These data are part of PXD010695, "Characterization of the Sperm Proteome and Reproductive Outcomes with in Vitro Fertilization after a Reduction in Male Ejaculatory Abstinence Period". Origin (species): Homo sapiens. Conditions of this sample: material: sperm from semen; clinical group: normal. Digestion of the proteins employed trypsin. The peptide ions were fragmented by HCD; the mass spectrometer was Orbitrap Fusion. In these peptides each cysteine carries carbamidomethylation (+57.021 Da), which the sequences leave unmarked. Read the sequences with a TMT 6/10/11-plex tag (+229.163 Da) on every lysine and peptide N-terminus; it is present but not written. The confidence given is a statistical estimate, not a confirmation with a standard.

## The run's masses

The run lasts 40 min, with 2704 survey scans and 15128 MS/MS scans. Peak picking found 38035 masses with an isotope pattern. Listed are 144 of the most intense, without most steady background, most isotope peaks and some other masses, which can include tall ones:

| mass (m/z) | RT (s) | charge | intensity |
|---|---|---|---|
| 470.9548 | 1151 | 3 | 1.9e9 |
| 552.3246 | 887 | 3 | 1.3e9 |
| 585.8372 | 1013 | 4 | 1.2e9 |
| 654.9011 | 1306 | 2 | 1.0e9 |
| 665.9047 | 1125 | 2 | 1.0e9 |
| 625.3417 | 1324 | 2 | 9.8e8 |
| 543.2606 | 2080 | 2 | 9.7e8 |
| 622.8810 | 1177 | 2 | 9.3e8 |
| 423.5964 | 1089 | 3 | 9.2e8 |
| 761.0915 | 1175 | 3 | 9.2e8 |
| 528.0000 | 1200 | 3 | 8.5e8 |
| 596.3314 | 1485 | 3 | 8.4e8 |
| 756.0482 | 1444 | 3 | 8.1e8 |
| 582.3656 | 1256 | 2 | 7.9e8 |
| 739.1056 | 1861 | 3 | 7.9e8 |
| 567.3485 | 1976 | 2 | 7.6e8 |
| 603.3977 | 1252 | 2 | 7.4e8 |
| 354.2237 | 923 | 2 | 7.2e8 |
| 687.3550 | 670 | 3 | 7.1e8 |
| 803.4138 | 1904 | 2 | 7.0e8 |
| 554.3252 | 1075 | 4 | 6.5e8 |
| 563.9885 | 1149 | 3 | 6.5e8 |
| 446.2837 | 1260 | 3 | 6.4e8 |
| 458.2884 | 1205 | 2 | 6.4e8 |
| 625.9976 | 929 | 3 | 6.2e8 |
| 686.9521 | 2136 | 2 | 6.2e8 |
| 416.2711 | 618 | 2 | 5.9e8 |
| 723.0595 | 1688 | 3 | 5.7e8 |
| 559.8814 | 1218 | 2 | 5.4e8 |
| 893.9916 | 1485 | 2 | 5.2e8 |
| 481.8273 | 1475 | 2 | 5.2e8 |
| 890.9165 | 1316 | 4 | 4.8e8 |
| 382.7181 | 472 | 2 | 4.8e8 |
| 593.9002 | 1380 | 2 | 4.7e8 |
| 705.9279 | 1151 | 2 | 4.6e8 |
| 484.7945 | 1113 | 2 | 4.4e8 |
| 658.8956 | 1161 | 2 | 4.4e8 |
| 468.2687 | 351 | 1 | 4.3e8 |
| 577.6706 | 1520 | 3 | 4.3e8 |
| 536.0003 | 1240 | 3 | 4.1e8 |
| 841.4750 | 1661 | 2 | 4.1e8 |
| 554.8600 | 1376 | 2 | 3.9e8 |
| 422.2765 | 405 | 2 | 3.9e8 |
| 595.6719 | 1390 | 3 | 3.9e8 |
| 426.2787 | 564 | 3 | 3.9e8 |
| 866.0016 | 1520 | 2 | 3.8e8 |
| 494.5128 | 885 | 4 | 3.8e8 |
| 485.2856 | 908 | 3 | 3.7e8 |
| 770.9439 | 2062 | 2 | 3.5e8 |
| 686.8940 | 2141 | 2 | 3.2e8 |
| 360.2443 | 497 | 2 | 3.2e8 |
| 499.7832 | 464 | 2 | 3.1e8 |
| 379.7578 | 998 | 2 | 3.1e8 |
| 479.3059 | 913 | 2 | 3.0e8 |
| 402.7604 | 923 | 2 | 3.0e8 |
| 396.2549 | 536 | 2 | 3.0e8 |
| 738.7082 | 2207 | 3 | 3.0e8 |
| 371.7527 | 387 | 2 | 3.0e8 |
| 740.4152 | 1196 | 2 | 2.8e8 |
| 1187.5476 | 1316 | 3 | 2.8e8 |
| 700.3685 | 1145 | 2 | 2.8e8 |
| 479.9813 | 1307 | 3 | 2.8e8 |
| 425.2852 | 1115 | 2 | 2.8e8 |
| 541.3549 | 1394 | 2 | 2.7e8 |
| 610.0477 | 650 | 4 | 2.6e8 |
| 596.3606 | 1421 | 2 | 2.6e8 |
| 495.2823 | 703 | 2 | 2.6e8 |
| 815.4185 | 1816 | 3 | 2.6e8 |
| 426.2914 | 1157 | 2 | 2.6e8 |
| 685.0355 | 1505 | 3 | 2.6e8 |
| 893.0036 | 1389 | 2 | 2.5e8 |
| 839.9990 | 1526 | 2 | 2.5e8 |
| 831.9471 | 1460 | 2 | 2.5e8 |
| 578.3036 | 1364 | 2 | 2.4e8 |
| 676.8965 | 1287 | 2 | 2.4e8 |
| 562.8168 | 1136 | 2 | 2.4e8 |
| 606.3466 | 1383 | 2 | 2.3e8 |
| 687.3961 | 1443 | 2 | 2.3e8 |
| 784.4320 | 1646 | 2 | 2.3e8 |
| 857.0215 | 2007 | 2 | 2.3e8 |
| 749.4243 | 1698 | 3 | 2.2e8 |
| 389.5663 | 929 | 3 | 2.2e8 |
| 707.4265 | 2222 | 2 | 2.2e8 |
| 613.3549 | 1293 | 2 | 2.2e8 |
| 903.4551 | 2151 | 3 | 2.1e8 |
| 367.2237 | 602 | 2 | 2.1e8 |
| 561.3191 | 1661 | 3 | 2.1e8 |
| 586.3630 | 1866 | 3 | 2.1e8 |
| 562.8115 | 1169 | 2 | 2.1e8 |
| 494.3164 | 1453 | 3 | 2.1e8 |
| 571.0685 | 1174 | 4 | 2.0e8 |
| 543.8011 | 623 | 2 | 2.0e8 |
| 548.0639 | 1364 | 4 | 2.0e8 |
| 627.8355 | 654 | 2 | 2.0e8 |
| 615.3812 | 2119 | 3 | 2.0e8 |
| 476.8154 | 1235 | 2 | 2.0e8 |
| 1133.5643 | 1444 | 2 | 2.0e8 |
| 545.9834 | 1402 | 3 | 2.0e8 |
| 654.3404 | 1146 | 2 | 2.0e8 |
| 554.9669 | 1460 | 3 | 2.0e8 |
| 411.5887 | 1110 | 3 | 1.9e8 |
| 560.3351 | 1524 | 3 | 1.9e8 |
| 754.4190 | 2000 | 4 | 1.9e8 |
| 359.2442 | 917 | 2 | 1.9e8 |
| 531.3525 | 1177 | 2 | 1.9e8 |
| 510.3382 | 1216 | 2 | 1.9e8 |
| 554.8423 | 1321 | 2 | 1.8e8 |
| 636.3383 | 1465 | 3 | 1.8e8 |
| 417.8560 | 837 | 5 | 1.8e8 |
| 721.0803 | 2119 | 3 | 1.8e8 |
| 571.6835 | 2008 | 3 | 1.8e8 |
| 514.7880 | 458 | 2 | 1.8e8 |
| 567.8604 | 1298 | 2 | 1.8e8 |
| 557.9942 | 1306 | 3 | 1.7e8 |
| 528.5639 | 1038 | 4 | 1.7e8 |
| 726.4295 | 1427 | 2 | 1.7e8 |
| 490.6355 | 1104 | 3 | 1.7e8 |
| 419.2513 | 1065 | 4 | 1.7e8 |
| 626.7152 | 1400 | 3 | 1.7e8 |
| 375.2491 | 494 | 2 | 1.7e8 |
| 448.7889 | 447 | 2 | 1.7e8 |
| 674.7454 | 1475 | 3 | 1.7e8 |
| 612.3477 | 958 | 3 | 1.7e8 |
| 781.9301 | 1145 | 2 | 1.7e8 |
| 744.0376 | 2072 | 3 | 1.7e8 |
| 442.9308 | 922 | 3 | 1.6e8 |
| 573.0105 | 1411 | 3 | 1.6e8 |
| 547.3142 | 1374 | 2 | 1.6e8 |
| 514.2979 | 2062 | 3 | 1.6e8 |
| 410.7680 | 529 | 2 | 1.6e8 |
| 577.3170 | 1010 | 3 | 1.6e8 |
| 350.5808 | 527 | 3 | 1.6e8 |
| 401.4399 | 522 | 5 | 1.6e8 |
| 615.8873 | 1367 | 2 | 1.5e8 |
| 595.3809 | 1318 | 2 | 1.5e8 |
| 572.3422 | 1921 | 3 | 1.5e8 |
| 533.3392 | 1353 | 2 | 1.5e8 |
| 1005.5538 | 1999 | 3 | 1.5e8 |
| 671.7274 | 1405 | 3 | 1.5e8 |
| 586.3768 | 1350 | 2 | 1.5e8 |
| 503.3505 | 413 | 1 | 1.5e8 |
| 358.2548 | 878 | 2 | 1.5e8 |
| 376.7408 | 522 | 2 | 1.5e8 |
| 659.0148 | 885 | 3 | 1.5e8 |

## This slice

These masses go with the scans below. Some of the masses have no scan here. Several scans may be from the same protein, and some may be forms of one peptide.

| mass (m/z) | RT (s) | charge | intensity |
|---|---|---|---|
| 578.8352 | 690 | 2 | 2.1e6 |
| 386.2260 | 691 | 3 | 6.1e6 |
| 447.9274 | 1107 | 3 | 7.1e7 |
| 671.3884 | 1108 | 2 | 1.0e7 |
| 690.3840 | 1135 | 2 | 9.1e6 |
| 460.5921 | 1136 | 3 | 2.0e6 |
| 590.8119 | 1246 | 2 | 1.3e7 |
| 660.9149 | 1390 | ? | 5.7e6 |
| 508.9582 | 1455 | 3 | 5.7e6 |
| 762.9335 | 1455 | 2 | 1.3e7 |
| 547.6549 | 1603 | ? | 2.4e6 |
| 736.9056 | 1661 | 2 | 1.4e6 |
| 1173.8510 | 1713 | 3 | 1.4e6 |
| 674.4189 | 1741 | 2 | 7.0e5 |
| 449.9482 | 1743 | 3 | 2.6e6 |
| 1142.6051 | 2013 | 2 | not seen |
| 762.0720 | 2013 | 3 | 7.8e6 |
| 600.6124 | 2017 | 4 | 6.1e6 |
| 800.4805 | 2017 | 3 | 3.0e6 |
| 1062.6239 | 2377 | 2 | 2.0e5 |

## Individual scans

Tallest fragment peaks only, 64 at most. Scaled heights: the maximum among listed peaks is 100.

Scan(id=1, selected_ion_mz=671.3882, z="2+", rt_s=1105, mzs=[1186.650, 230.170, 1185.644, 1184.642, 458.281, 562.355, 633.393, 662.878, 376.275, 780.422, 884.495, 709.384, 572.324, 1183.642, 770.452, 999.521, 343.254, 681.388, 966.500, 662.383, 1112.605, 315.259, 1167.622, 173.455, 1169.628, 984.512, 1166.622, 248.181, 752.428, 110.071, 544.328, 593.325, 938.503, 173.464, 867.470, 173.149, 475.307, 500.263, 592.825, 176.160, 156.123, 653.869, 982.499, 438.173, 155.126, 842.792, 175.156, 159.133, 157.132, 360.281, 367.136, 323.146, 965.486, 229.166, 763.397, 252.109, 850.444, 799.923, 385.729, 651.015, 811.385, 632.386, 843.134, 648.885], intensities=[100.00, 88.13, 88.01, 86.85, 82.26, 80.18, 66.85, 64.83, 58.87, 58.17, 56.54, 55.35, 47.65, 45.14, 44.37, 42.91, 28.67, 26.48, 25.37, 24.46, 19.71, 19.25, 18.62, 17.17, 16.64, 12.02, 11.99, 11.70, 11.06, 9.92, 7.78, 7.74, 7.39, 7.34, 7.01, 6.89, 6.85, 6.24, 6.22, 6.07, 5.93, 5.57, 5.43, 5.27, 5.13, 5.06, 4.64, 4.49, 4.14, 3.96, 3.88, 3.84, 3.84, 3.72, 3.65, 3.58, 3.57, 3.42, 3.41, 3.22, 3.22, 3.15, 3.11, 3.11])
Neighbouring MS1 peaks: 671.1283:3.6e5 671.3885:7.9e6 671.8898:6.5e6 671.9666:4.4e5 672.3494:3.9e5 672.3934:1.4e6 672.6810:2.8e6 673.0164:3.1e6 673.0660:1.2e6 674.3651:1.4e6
Call: IN(+0.98)NHAWK - 99%
Fragment annotation: 376.28 y1, 562.36 y2, 633.39 y3, 770.45 y4, 385.73 y4(2+), 884.50 y5, 999.52 y6, 500.26 y6(2+), 343.25 b1, 458.28 b2, 572.32 b3, 709.38 b4, 780.42 b5, 966.50 b6, 867.47 y5-NH3, 982.50 y6-NH3, 763.40 b5-NH3, 315.26 a1, 544.33 a3, 681.39 a4, 752.43 a5, 938.50 a6, 662.38 parent-H2O(2+), 662.88 parent-NH3(2+), 252.11 int NH, 323.15 int NHA, 367.14 int N(+0.98)NH, 438.17 int N(+0.98)NHA, 110.07 imm H, 230.17 intact tag

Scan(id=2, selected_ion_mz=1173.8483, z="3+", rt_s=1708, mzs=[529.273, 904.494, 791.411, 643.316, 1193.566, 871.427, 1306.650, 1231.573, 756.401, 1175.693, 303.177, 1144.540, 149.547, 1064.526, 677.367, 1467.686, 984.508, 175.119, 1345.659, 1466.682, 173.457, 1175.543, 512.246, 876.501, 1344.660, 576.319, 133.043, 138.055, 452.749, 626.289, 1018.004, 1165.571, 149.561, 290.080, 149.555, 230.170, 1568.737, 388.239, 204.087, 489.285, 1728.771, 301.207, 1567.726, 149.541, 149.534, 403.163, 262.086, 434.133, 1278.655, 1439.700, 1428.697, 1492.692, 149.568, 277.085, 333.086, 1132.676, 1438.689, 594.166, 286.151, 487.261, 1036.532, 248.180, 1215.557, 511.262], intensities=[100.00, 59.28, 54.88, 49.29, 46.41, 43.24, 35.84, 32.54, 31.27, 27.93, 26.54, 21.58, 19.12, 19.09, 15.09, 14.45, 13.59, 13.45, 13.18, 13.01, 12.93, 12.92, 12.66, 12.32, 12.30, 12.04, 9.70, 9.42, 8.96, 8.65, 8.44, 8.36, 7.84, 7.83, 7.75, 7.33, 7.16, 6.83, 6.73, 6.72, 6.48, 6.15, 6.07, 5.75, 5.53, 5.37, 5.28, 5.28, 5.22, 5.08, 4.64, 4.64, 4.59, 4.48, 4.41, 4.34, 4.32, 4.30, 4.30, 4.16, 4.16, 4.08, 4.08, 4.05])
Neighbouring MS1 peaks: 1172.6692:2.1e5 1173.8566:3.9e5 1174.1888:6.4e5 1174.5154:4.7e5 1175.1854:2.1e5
Call: ASTSTNICELCTCGDEM(+15.99)LSCIDLNPEQR - 99%
Fragment annotation: 175.12 y1, 303.18 y2, 529.27 y4, 643.32 y5, 756.40 y6, 871.43 y7, 984.51 y8, 1144.54 y9, 1231.57 y10, 1344.66 y11, 301.21 b1, 388.24 b2, 489.29 b3, 576.32 b4, 677.37 b5, 791.41 b6, 904.49 b7, 1064.53 b8, 1193.57 b9, 1306.65 b10, 1466.68 b11, 1567.73 b12, 286.15 y2-NH3, 511.26 y4-H2O, 512.25 y4-NH3, 626.29 y5-NH3, 876.50 a7, 1036.53 a8, 1165.57 a9, 1278.66 a10, 1438.69 a11, 262.09 int CT, 277.09 int EM(+15.99), 290.08 int CE, 333.09 int CGD, 403.16 int ICE, 434.13 int TCGD, 133.04 imm C(cam), 230.17 intact tag, 1345.66 y11 M+1, 1439.70 a11 M+1, 1467.69 b11 M+1, 1568.74 b12 M+1

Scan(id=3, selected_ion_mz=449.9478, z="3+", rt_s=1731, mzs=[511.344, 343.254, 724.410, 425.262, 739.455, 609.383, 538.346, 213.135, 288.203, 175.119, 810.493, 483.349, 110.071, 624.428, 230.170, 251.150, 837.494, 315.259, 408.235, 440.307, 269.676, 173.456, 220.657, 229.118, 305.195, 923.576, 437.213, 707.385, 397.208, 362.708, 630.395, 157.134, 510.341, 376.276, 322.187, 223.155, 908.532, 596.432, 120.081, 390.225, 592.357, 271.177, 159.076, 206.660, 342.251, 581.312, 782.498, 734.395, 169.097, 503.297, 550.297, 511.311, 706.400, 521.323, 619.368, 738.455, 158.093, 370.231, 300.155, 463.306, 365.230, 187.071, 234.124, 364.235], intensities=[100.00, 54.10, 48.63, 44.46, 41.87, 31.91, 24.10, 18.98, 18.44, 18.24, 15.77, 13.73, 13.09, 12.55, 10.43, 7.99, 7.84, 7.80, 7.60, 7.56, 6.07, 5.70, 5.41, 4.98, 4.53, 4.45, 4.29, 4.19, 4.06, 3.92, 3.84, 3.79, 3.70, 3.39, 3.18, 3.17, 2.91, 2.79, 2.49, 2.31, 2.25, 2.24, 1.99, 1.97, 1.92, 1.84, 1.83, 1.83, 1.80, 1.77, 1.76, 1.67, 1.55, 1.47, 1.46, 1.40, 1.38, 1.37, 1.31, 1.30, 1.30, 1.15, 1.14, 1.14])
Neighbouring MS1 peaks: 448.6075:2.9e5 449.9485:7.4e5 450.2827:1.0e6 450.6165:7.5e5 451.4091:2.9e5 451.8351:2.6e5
Call: LPALDALHLR - 99%
Fragment annotation: 175.12 y1, 288.20 y2, 425.26 y3, 213.14 y3(2+), 538.35 y4, 269.68 y4(2+), 609.38 y5, 305.20 y5(2+), 724.41 y6, 362.71 y6(2+), 837.49 y7, 908.53 y8, 503.30 y9(2+), 343.25 b1, 440.31 b2, 511.34 b3, 624.43 b4, 739.46 b5, 810.49 b6, 923.58 b7, 158.09 y1-NH3, 271.18 y2-NH3, 408.24 y3-NH3, 521.32 y4-NH3, 592.36 y5-NH3, 706.40 y6-H2O, 707.39 y6-NH3, 315.26 a1, 483.35 a3, 596.43 a4, 782.50 a6, 159.08 int DA-CO, 169.10 int PA, 187.07 int DA, 223.16 int LH-CO, 229.12 int LD, 251.15 int LH, 300.16 int ALD, 322.19 int ALH, 364.24 int LHL, 397.21 int PALD, 437.21 int DALH, 110.07 imm H, 230.17 intact tag

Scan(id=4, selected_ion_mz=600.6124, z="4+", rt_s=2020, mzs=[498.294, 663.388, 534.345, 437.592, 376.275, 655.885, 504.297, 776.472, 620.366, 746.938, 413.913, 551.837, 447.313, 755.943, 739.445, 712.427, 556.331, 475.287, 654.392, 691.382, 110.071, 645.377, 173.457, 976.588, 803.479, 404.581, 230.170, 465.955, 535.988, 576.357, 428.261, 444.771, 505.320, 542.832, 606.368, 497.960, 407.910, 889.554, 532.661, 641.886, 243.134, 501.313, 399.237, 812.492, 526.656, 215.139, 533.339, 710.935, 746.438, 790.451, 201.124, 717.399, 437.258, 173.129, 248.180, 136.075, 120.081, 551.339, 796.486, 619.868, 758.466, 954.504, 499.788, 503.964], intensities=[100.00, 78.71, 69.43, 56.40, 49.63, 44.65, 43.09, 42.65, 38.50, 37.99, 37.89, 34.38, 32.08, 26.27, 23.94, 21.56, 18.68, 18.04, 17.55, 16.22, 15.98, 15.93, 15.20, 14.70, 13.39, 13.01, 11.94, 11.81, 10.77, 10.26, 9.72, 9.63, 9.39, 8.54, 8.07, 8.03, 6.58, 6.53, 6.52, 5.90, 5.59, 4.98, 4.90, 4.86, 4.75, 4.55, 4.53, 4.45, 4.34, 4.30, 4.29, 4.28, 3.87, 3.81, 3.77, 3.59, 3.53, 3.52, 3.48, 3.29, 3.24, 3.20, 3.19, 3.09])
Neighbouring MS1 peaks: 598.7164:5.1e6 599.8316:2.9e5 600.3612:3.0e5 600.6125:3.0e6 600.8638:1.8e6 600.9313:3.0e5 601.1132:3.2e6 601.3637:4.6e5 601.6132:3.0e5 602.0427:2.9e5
Call: WKDLTHAISILESAK - 99%
Fragment annotation: 376.28 y1, 447.31 y2, 534.35 y3, 663.39 y4, 776.47 y5, 889.55 y6, 976.59 y7, 444.77 b3(2+), 501.31 b4(2+), 551.84 b5(2+), 620.37 b6(2+), 413.91 b6(3+), 655.89 b7(2+), 437.59 b7(3+), 712.43 b8(2+), 475.29 b8(3+), 755.94 b9(2+), 504.30 b9(3+), 812.49 b10(2+), 645.38 y4-H2O, 758.47 y5-H2O, 542.83 b5-H2O(2+), 746.94 b9-H2O(2+), 803.48 b10-H2O(2+), 173.13 int IS-CO, 201.12 int IS, 215.14 int LT, 243.13 int LE, 110.07 imm H, 230.17 intact tag

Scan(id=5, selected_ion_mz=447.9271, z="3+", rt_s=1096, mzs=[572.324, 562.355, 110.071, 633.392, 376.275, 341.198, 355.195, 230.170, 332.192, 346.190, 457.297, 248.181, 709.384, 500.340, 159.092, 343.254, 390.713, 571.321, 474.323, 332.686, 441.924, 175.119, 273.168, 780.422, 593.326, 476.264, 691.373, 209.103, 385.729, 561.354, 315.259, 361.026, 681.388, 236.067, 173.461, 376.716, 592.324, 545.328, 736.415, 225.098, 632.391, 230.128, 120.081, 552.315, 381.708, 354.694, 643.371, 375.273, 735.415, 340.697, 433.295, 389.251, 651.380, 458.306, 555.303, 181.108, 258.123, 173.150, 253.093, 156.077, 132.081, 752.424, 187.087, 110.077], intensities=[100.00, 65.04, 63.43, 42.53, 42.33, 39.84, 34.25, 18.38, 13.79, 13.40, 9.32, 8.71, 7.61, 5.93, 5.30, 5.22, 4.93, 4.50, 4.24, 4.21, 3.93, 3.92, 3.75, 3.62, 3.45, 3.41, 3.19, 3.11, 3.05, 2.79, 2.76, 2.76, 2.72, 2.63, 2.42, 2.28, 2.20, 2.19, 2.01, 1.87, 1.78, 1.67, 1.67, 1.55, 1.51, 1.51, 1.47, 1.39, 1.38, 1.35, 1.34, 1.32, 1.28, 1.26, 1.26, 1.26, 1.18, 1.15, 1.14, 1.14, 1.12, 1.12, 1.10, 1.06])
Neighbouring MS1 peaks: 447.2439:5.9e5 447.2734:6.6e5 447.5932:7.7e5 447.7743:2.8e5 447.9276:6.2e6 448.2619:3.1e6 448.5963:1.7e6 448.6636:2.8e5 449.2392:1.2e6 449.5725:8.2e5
Same neutral mass as scan 1, in a different charge state and at about the same time. A modification may sit on another residue here, which would move the fragments between the two sites. Recurring here: that scan's b1, b3, b4, b5, y1, y2, y3 and y4(2+).
Call: INN(+0.98)HAWK - 98%
Fragment annotation: 376.28 y1, 562.36 y2, 633.39 y3, 385.73 y4(2+), 343.25 b1, 457.30 b2, 572.32 b3, 709.38 b4, 355.20 b4(2+), 780.42 b5, 390.71 b5(2+), 545.33 y2-NH3, 273.17 y2-NH3(2+), 555.30 b3-NH3, 691.37 b4-H2O, 346.19 b4-H2O(2+), 381.71 b5-H2O(2+), 315.26 a1, 681.39 a4, 752.42 a5, 441.92 parent-H2O(3+), 181.11 int HA-CO, 209.10 int HA, 225.10 int N(+0.98)H-CO, 230.13 int AW-CO, 253.09 int N(+0.98)H, 258.12 int AW, 110.07 imm H, 159.09 imm W, 230.17 intact tag

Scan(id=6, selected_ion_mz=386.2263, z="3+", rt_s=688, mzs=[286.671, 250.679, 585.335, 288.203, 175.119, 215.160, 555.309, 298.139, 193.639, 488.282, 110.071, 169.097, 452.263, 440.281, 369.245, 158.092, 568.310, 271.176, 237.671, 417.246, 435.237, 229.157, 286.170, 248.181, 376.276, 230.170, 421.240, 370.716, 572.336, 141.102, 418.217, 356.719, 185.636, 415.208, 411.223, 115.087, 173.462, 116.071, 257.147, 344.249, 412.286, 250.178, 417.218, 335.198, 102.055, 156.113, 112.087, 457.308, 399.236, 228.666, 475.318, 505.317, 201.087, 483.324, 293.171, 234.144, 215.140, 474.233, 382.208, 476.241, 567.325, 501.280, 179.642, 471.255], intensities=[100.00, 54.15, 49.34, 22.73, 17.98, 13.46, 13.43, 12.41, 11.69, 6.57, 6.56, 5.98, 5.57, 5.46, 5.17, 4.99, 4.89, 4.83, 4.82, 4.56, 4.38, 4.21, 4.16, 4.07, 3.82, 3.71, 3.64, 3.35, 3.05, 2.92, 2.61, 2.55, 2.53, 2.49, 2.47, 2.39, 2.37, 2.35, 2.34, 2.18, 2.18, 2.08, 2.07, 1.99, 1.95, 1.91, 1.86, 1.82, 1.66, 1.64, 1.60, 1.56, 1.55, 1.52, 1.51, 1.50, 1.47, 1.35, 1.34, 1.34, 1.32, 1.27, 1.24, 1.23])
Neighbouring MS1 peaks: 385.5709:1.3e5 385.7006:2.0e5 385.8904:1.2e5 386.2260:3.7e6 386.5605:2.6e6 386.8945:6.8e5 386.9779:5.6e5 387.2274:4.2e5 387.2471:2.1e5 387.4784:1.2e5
Call: RADPAELR - 99%
Fragment annotation: 175.12 y1, 288.20 y2, 417.25 y3, 488.28 y4, 585.34 y5, 293.17 y5(2+), 193.64 b1(2+), 457.31 b2, 229.16 b2(2+), 572.34 b3, 286.67 b3(2+), 335.20 b4(2+), 370.72 b5(2+), 435.24 b6(2+), 158.09 y1-NH3, 271.18 y2-NH3, 399.24 y3-H2O, 471.26 y4-NH3, 567.33 y5-H2O, 568.31 y5-NH3, 440.28 b2-NH3, 555.31 b3-NH3, 141.10 int PA-CO, 169.10 int PA, 201.09 int AE, 298.14 int PAE, 411.22 int PAEL, 102.06 imm E, 112.09 imm R-NH3, 230.17 intact tag

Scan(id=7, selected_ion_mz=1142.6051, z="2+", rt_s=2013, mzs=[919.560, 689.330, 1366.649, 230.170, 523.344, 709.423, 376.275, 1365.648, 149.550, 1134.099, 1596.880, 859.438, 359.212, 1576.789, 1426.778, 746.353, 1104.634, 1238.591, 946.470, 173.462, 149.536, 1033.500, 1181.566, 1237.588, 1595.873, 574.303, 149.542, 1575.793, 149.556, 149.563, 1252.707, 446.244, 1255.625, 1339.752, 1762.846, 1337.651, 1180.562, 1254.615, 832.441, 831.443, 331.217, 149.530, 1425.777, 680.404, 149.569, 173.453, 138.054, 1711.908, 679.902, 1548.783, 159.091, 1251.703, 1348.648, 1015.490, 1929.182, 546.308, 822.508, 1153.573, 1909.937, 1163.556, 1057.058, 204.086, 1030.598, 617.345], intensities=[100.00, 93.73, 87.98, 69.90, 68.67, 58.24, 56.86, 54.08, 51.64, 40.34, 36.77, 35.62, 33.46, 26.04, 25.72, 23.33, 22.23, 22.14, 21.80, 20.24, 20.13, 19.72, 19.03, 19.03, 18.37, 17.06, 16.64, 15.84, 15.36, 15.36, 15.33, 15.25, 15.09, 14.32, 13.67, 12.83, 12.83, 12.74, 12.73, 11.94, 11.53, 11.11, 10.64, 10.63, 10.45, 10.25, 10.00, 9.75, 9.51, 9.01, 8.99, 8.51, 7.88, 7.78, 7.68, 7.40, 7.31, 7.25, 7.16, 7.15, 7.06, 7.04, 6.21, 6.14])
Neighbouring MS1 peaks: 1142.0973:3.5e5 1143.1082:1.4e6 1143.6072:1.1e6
Call: ESQDGLSSFGQPLWFK - 99%
Fragment annotation: 376.28 y1, 523.34 y2, 709.42 y3, 822.51 y4, 919.56 y5, 1104.63 y7, 1251.70 y8, 1425.78 y10, 1595.87 y12, 359.21 b1, 446.24 b2, 574.30 b3, 689.33 b4, 746.35 b5, 859.44 b6, 946.47 b7, 1033.50 b8, 1180.56 b9, 1237.59 b10, 1365.65 b11, 1575.79 b13, 1030.60 y6-NH3, 1015.49 b8-H2O, 331.22 a1, 546.31 a3, 831.44 a6, 1337.65 a11, 1134.10 parent-NH3(2+), 159.09 imm W, 230.17 intact tag, 832.44 a6 M+1, 1238.59 b10 M+1, 1366.65 b11 M+1, 1576.79 b13 M+1

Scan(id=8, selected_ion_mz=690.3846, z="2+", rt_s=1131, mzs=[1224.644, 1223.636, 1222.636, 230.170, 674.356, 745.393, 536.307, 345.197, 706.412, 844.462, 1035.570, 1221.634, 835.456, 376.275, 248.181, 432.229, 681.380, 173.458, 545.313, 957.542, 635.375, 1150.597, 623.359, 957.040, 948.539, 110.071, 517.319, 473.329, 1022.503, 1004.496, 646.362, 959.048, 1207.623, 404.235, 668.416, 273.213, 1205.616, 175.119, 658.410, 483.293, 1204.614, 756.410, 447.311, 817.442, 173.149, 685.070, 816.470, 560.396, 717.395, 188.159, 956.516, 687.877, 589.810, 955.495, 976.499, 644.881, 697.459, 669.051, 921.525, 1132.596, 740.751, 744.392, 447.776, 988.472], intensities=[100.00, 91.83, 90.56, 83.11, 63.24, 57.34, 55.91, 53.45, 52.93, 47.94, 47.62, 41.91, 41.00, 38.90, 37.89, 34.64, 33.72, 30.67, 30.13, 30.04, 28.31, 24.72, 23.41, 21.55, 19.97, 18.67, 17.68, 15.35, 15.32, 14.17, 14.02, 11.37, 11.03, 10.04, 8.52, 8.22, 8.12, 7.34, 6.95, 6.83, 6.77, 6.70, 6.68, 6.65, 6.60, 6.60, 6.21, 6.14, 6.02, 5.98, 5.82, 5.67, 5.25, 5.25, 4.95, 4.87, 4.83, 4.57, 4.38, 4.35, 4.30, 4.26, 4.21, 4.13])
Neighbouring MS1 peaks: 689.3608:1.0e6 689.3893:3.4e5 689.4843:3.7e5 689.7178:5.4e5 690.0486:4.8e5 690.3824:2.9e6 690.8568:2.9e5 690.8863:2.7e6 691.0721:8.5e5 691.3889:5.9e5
Call: N(+0.98)SIEAVCK - 99%
Fragment annotation: 376.28 y1, 536.31 y2, 635.38 y3, 706.41 y4, 835.46 y5, 948.54 y6, 1035.57 y7, 345.20 b1, 432.23 b2, 545.31 b3, 674.36 b4, 745.39 b5, 844.46 b6, 1004.50 b7, 817.44 y5-H2O, 404.24 a2, 517.32 a3, 646.36 a4, 717.40 a5, 816.47 a6, 976.50 a7, 681.38 parent-H2O(2+), 230.17 intact tag

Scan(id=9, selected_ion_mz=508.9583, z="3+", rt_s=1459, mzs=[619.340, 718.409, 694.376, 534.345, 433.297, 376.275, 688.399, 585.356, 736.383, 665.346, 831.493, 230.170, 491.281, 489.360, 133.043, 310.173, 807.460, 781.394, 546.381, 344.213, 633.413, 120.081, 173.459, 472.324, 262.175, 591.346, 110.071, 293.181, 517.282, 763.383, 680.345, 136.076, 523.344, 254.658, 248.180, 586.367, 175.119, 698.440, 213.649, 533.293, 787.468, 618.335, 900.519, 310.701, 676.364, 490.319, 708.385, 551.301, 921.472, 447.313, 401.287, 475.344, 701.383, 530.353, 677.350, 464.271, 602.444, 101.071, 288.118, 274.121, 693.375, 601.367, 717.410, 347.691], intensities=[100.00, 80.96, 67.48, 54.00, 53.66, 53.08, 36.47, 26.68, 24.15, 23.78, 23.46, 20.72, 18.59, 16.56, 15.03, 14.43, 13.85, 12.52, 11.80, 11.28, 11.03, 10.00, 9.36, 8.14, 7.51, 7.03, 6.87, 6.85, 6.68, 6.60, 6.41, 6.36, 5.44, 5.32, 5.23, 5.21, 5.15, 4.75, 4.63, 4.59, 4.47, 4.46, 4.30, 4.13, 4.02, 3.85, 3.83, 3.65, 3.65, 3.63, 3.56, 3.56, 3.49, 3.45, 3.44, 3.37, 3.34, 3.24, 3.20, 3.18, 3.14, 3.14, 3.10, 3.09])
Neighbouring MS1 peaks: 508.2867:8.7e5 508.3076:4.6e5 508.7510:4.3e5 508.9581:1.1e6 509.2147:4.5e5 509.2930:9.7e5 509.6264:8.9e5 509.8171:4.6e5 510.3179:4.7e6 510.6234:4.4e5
Call: NFQVLCTGK - 99%
Fragment annotation: 376.28 y1, 433.30 y2, 534.35 y3, 694.38 y4, 347.69 y4(2+), 807.46 y5, 344.21 b1, 491.28 b2, 619.34 b3, 718.41 b4, 831.49 b5, 676.36 y4-H2O, 677.35 y4-NH3, 701.38 b4-NH3, 591.35 a3, 274.12 int LC, 101.07 imm Q, 120.08 imm F, 133.04 imm C(cam), 230.17 intact tag

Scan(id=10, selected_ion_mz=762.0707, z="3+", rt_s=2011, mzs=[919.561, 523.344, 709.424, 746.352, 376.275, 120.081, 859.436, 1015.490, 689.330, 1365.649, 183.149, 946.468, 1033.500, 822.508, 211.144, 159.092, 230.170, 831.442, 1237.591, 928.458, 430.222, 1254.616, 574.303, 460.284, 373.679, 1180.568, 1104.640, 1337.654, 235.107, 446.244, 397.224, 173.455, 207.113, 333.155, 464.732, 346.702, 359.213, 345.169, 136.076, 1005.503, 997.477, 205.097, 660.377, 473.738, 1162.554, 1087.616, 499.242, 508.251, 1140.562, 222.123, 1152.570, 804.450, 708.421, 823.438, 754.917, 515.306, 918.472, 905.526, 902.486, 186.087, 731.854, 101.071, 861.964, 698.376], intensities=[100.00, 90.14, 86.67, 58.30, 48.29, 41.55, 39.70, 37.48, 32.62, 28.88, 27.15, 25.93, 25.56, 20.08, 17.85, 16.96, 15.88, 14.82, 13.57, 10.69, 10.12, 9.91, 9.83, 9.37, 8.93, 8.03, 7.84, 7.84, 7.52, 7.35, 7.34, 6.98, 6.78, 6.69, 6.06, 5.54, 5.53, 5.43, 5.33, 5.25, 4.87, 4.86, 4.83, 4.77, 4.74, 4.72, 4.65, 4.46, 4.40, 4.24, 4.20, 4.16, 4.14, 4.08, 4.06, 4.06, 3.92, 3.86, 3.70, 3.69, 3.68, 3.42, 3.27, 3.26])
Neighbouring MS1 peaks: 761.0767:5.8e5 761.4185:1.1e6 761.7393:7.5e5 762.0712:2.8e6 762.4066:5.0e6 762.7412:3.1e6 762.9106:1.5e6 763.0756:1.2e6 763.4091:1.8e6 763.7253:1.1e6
The same neutral mass as scan 7, in a different charge state and at about the same time. The peaks in common include scan 7's b10, b11, y1, y2, y3, y4, y5 and y7.
Call: ESQDGLSSFGQPLWFK - 99%
Fragment annotation: 376.28 y1, 523.34 y2, 709.42 y3, 822.51 y4, 919.56 y5, 460.28 y5(2+), 1104.64 y7, 359.21 b1, 446.24 b2, 574.30 b3, 689.33 b4, 746.35 b5, 859.44 b6, 946.47 b7, 1033.50 b8, 1180.57 b9, 1237.59 b10, 1365.65 b11, 346.70 y3-NH3(2+), 1087.62 y7-NH3, 928.46 b7-H2O, 1015.49 b8-H2O, 1162.55 b9-H2O, 831.44 a6, 918.47 a7, 1005.50 a8, 1152.57 a9, 1337.65 a11, 183.15 int PL-CO, 186.09 int GQ, 205.10 int FG, 207.11 int SF-CO, 211.14 int PL, 235.11 int SF, 333.16 int FGQ, 397.22 int PLW, 101.07 imm Q, 120.08 imm F, 159.09 imm W, 230.17 intact tag

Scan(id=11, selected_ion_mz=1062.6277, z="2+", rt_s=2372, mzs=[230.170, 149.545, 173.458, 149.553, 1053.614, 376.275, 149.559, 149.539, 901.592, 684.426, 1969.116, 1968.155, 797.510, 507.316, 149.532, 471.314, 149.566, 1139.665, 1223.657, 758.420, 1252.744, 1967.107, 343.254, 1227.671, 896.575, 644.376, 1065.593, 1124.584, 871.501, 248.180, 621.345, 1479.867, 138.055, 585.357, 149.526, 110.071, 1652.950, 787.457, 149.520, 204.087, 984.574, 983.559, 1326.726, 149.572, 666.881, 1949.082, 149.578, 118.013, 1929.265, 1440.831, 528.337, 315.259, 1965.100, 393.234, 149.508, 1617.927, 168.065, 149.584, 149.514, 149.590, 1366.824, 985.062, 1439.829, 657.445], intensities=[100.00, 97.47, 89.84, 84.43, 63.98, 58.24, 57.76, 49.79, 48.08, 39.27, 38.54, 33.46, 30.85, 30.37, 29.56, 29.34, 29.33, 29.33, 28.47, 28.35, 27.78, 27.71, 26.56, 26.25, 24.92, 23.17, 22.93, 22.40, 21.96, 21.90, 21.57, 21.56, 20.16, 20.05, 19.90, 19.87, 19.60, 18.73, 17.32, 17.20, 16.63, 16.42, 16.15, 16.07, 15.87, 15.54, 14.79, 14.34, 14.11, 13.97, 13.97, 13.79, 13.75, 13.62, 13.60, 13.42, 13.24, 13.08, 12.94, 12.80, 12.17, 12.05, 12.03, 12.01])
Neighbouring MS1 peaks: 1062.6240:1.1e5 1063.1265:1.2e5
Call: YLDMGTTLVPLTTLK - 70%; or other - 30%
Fragment annotation: 376.28 y1, 901.59 y6, 393.23 b1, 621.35 b3, 1124.58 b8, 1223.66 b9, 1053.61 parent-H2O(2+), 230.17 intact tag

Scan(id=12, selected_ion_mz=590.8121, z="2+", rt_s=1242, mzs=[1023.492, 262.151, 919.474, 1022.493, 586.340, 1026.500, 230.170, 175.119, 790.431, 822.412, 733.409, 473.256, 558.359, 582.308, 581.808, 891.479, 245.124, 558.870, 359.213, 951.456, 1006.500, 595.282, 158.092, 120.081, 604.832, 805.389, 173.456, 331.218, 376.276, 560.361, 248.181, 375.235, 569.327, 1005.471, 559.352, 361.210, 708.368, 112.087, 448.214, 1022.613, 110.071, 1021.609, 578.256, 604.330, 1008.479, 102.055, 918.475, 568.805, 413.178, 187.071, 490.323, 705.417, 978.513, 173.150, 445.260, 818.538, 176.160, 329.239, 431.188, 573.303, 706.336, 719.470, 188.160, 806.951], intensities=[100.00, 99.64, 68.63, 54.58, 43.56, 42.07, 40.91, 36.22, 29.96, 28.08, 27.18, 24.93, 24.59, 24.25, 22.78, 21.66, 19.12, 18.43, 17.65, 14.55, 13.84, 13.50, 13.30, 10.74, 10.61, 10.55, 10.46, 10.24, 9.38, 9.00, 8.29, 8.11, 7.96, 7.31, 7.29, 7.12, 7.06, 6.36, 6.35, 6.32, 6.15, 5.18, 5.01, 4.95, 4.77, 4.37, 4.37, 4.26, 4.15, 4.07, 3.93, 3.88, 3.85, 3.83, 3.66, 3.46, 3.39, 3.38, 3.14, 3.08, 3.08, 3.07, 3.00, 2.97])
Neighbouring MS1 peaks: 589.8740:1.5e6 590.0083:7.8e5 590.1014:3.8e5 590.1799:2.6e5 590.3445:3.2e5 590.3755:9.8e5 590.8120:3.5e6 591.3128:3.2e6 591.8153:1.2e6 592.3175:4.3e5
Call: ENIFGESR - 99%
Fragment annotation: 175.12 y1, 262.15 y2, 448.21 y4, 595.28 y5, 708.37 y6, 822.41 y7, 359.21 b1, 473.26 b2, 586.34 b3, 733.41 b4, 790.43 b5, 919.47 b6, 1006.50 b7, 158.09 y1-NH3, 245.12 y2-NH3, 431.19 y4-NH3, 578.26 y5-NH3, 805.39 y7-NH3, 331.22 a1, 445.26 a2, 705.42 a4, 891.48 a6, 978.51 a7, 581.81 parent-H2O(2+), 187.07 int GE, 102.06 imm E, 112.09 imm R-NH3, 120.08 imm F, 230.17 intact tag, 582.31 parent-H2O(2+) M+1

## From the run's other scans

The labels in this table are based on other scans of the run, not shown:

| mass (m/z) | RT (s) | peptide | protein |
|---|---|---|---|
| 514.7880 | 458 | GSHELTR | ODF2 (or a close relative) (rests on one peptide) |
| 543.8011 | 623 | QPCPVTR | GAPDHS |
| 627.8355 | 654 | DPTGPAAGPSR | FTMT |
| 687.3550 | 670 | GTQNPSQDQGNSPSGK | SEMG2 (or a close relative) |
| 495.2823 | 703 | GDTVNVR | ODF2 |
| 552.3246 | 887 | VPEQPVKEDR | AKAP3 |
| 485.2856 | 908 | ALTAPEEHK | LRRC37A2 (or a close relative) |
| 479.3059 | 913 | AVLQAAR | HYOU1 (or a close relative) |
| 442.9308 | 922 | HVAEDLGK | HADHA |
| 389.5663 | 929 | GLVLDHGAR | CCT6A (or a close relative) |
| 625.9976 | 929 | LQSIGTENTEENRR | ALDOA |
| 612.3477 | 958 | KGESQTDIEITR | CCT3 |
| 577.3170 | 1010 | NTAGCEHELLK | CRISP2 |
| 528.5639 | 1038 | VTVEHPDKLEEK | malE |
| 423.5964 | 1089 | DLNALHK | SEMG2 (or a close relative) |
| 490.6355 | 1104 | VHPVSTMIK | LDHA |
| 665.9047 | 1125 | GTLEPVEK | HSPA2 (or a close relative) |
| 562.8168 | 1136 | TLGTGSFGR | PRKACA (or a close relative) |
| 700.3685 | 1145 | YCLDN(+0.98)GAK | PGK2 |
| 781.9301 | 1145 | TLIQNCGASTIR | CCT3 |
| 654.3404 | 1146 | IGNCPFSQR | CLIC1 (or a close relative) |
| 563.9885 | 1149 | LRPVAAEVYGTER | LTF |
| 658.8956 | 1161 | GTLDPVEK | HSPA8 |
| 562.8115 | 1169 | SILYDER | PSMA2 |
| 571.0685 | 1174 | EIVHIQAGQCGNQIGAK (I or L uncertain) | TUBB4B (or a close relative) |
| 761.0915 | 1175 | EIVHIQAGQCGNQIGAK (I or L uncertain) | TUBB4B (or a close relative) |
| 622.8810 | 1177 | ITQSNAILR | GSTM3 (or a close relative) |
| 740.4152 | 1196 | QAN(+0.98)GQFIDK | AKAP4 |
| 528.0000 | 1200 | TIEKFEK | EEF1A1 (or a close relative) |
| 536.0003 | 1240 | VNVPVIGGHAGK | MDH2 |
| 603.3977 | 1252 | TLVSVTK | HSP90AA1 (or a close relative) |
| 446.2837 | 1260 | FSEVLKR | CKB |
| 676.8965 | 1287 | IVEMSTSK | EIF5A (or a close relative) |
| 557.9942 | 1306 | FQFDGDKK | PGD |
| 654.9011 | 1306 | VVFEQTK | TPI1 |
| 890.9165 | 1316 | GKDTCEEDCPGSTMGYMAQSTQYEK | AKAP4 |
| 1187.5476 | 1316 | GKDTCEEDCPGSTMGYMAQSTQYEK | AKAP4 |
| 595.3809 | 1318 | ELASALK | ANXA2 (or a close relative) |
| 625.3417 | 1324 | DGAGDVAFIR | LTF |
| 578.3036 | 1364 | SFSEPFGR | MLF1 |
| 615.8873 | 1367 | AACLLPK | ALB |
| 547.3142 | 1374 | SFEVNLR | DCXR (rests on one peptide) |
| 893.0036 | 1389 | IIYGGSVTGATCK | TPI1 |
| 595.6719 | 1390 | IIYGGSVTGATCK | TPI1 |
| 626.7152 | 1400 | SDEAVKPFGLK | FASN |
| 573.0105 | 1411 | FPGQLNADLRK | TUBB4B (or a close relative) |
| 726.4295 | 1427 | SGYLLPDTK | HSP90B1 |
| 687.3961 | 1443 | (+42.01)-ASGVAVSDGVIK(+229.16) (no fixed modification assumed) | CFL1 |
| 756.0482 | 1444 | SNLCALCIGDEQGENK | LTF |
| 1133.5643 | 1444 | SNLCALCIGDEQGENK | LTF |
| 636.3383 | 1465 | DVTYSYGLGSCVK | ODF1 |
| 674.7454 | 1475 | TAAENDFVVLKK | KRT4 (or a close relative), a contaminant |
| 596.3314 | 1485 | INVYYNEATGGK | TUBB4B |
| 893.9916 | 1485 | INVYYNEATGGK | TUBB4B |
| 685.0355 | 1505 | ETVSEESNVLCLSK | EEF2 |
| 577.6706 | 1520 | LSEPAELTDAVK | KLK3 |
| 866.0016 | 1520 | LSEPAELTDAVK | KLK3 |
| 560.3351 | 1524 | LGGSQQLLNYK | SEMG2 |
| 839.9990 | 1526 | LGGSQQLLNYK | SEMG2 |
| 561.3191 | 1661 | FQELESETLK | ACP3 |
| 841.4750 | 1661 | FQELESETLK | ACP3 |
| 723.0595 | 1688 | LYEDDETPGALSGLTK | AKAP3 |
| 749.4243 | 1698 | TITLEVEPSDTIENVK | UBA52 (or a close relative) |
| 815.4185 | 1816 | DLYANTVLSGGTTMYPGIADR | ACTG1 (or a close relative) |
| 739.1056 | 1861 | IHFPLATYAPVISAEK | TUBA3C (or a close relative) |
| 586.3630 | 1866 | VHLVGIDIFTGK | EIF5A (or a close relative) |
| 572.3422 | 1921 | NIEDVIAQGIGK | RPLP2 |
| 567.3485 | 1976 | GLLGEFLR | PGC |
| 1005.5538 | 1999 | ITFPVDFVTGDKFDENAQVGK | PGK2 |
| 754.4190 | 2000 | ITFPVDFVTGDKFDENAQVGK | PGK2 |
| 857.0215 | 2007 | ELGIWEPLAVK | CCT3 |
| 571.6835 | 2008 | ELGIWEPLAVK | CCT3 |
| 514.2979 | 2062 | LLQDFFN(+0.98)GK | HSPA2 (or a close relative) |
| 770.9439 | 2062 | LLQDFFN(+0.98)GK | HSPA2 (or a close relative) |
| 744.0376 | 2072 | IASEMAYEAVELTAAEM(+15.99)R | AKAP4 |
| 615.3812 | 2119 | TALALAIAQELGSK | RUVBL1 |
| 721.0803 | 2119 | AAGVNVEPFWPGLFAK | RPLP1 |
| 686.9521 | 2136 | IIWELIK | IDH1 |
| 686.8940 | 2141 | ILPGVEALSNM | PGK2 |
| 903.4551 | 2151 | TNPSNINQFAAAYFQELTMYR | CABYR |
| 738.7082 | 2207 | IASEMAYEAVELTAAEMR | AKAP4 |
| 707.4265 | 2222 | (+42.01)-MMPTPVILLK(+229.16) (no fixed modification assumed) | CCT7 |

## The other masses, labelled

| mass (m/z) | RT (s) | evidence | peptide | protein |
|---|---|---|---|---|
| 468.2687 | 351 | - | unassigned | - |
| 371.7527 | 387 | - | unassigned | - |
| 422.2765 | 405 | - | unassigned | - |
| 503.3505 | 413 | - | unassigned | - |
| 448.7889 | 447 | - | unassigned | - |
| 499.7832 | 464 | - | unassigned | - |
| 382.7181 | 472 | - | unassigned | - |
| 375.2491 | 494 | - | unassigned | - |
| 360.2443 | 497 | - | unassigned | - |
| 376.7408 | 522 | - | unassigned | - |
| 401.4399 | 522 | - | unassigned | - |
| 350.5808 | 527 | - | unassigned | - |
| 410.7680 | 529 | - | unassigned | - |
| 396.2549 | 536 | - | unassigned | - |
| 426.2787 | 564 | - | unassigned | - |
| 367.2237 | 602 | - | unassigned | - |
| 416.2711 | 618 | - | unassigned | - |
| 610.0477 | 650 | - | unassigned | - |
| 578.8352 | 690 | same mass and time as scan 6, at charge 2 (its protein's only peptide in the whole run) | RADPAELR | SLC25A13 (rests on one peptide) |
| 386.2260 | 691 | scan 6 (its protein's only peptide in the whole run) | RADPAELR | SLC25A13 (rests on one peptide) |
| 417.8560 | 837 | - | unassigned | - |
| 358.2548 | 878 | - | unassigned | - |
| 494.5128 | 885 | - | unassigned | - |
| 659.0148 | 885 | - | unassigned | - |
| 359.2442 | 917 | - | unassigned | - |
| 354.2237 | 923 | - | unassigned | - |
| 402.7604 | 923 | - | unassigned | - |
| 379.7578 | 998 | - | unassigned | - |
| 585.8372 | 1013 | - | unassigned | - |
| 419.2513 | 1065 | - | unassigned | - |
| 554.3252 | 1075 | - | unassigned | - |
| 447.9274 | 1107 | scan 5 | INN(+0.98)HAWK | LRRC37A2 (or a close relative) |
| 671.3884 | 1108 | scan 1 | IN(+0.98)NHAWK | LRRC37A2 (or a close relative) |
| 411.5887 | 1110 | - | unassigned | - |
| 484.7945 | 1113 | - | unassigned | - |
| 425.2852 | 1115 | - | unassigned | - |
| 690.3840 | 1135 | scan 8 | N(+0.98)SIEAVCK | LRRC37A2 (or a close relative) |
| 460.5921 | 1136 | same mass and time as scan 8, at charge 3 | N(+0.98)SIEAVCK | LRRC37A2 (or a close relative) |
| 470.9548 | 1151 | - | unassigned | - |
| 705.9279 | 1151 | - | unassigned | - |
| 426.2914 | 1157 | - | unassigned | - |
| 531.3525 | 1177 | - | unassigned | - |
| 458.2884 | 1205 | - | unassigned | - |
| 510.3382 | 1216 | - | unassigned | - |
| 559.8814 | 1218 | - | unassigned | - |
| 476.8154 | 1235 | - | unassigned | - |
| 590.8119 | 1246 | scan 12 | ENIFGESR | PRKCD |
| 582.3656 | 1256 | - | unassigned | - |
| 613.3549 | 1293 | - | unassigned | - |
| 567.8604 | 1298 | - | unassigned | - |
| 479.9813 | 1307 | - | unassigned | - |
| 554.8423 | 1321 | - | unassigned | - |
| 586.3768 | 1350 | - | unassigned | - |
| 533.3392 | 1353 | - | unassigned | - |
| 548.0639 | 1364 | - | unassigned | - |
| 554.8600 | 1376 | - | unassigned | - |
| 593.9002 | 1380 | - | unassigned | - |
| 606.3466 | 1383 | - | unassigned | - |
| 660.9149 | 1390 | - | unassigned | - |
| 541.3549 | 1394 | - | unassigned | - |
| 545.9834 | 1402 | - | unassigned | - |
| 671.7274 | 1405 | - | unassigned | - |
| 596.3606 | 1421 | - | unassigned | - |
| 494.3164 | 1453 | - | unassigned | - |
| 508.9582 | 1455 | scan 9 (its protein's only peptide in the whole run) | NFQVLCTGK | PPIL6 (rests on one peptide) |
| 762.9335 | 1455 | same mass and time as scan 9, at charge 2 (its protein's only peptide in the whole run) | NFQVLCTGK | PPIL6 (rests on one peptide) |
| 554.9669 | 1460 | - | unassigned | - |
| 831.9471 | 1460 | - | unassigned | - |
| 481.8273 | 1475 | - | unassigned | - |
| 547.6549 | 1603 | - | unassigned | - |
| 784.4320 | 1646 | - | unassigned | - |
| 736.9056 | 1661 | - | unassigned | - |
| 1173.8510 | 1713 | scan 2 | ASTSTNICELCTCGDEM(+15.99)LSCIDLNPEQR | LRRC37A2 (or a close relative) |
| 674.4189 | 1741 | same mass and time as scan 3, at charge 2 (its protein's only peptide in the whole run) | LPALDALHLR | LRRC26 (rests on one peptide) |
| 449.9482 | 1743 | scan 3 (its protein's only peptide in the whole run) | LPALDALHLR | LRRC26 (rests on one peptide) |
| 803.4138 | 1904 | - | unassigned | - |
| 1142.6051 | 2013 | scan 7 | ESQDGLSSFGQPLWFK | LRRC37A2 (or a close relative) |
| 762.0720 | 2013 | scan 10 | ESQDGLSSFGQPLWFK | LRRC37A2 (or a close relative) |
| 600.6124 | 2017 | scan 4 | WKDLTHAISILESAK | LRRC37A2 (or a close relative) |
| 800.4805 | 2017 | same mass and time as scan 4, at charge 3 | WKDLTHAISILESAK | LRRC37A2 (or a close relative) |
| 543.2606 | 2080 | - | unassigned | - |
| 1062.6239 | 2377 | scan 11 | YLDMGTTLVPLTTLK (uncertain) | LRRC37A2 (or a close relative), if the peptide is right |

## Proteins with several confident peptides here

- Scans 1, 2, 4, 5, 7, 8 and 10: 5 peptides of Leucine-rich repeat-containing protein 37A2 (LRRC37A2, A6NM11). These scans cover residues 824-851, 1033-1040, 1272-1286, 1636-1651 and 1662-1668 of its 1700 residues. Each could also come from a close relative. Scan 11 may belong here too.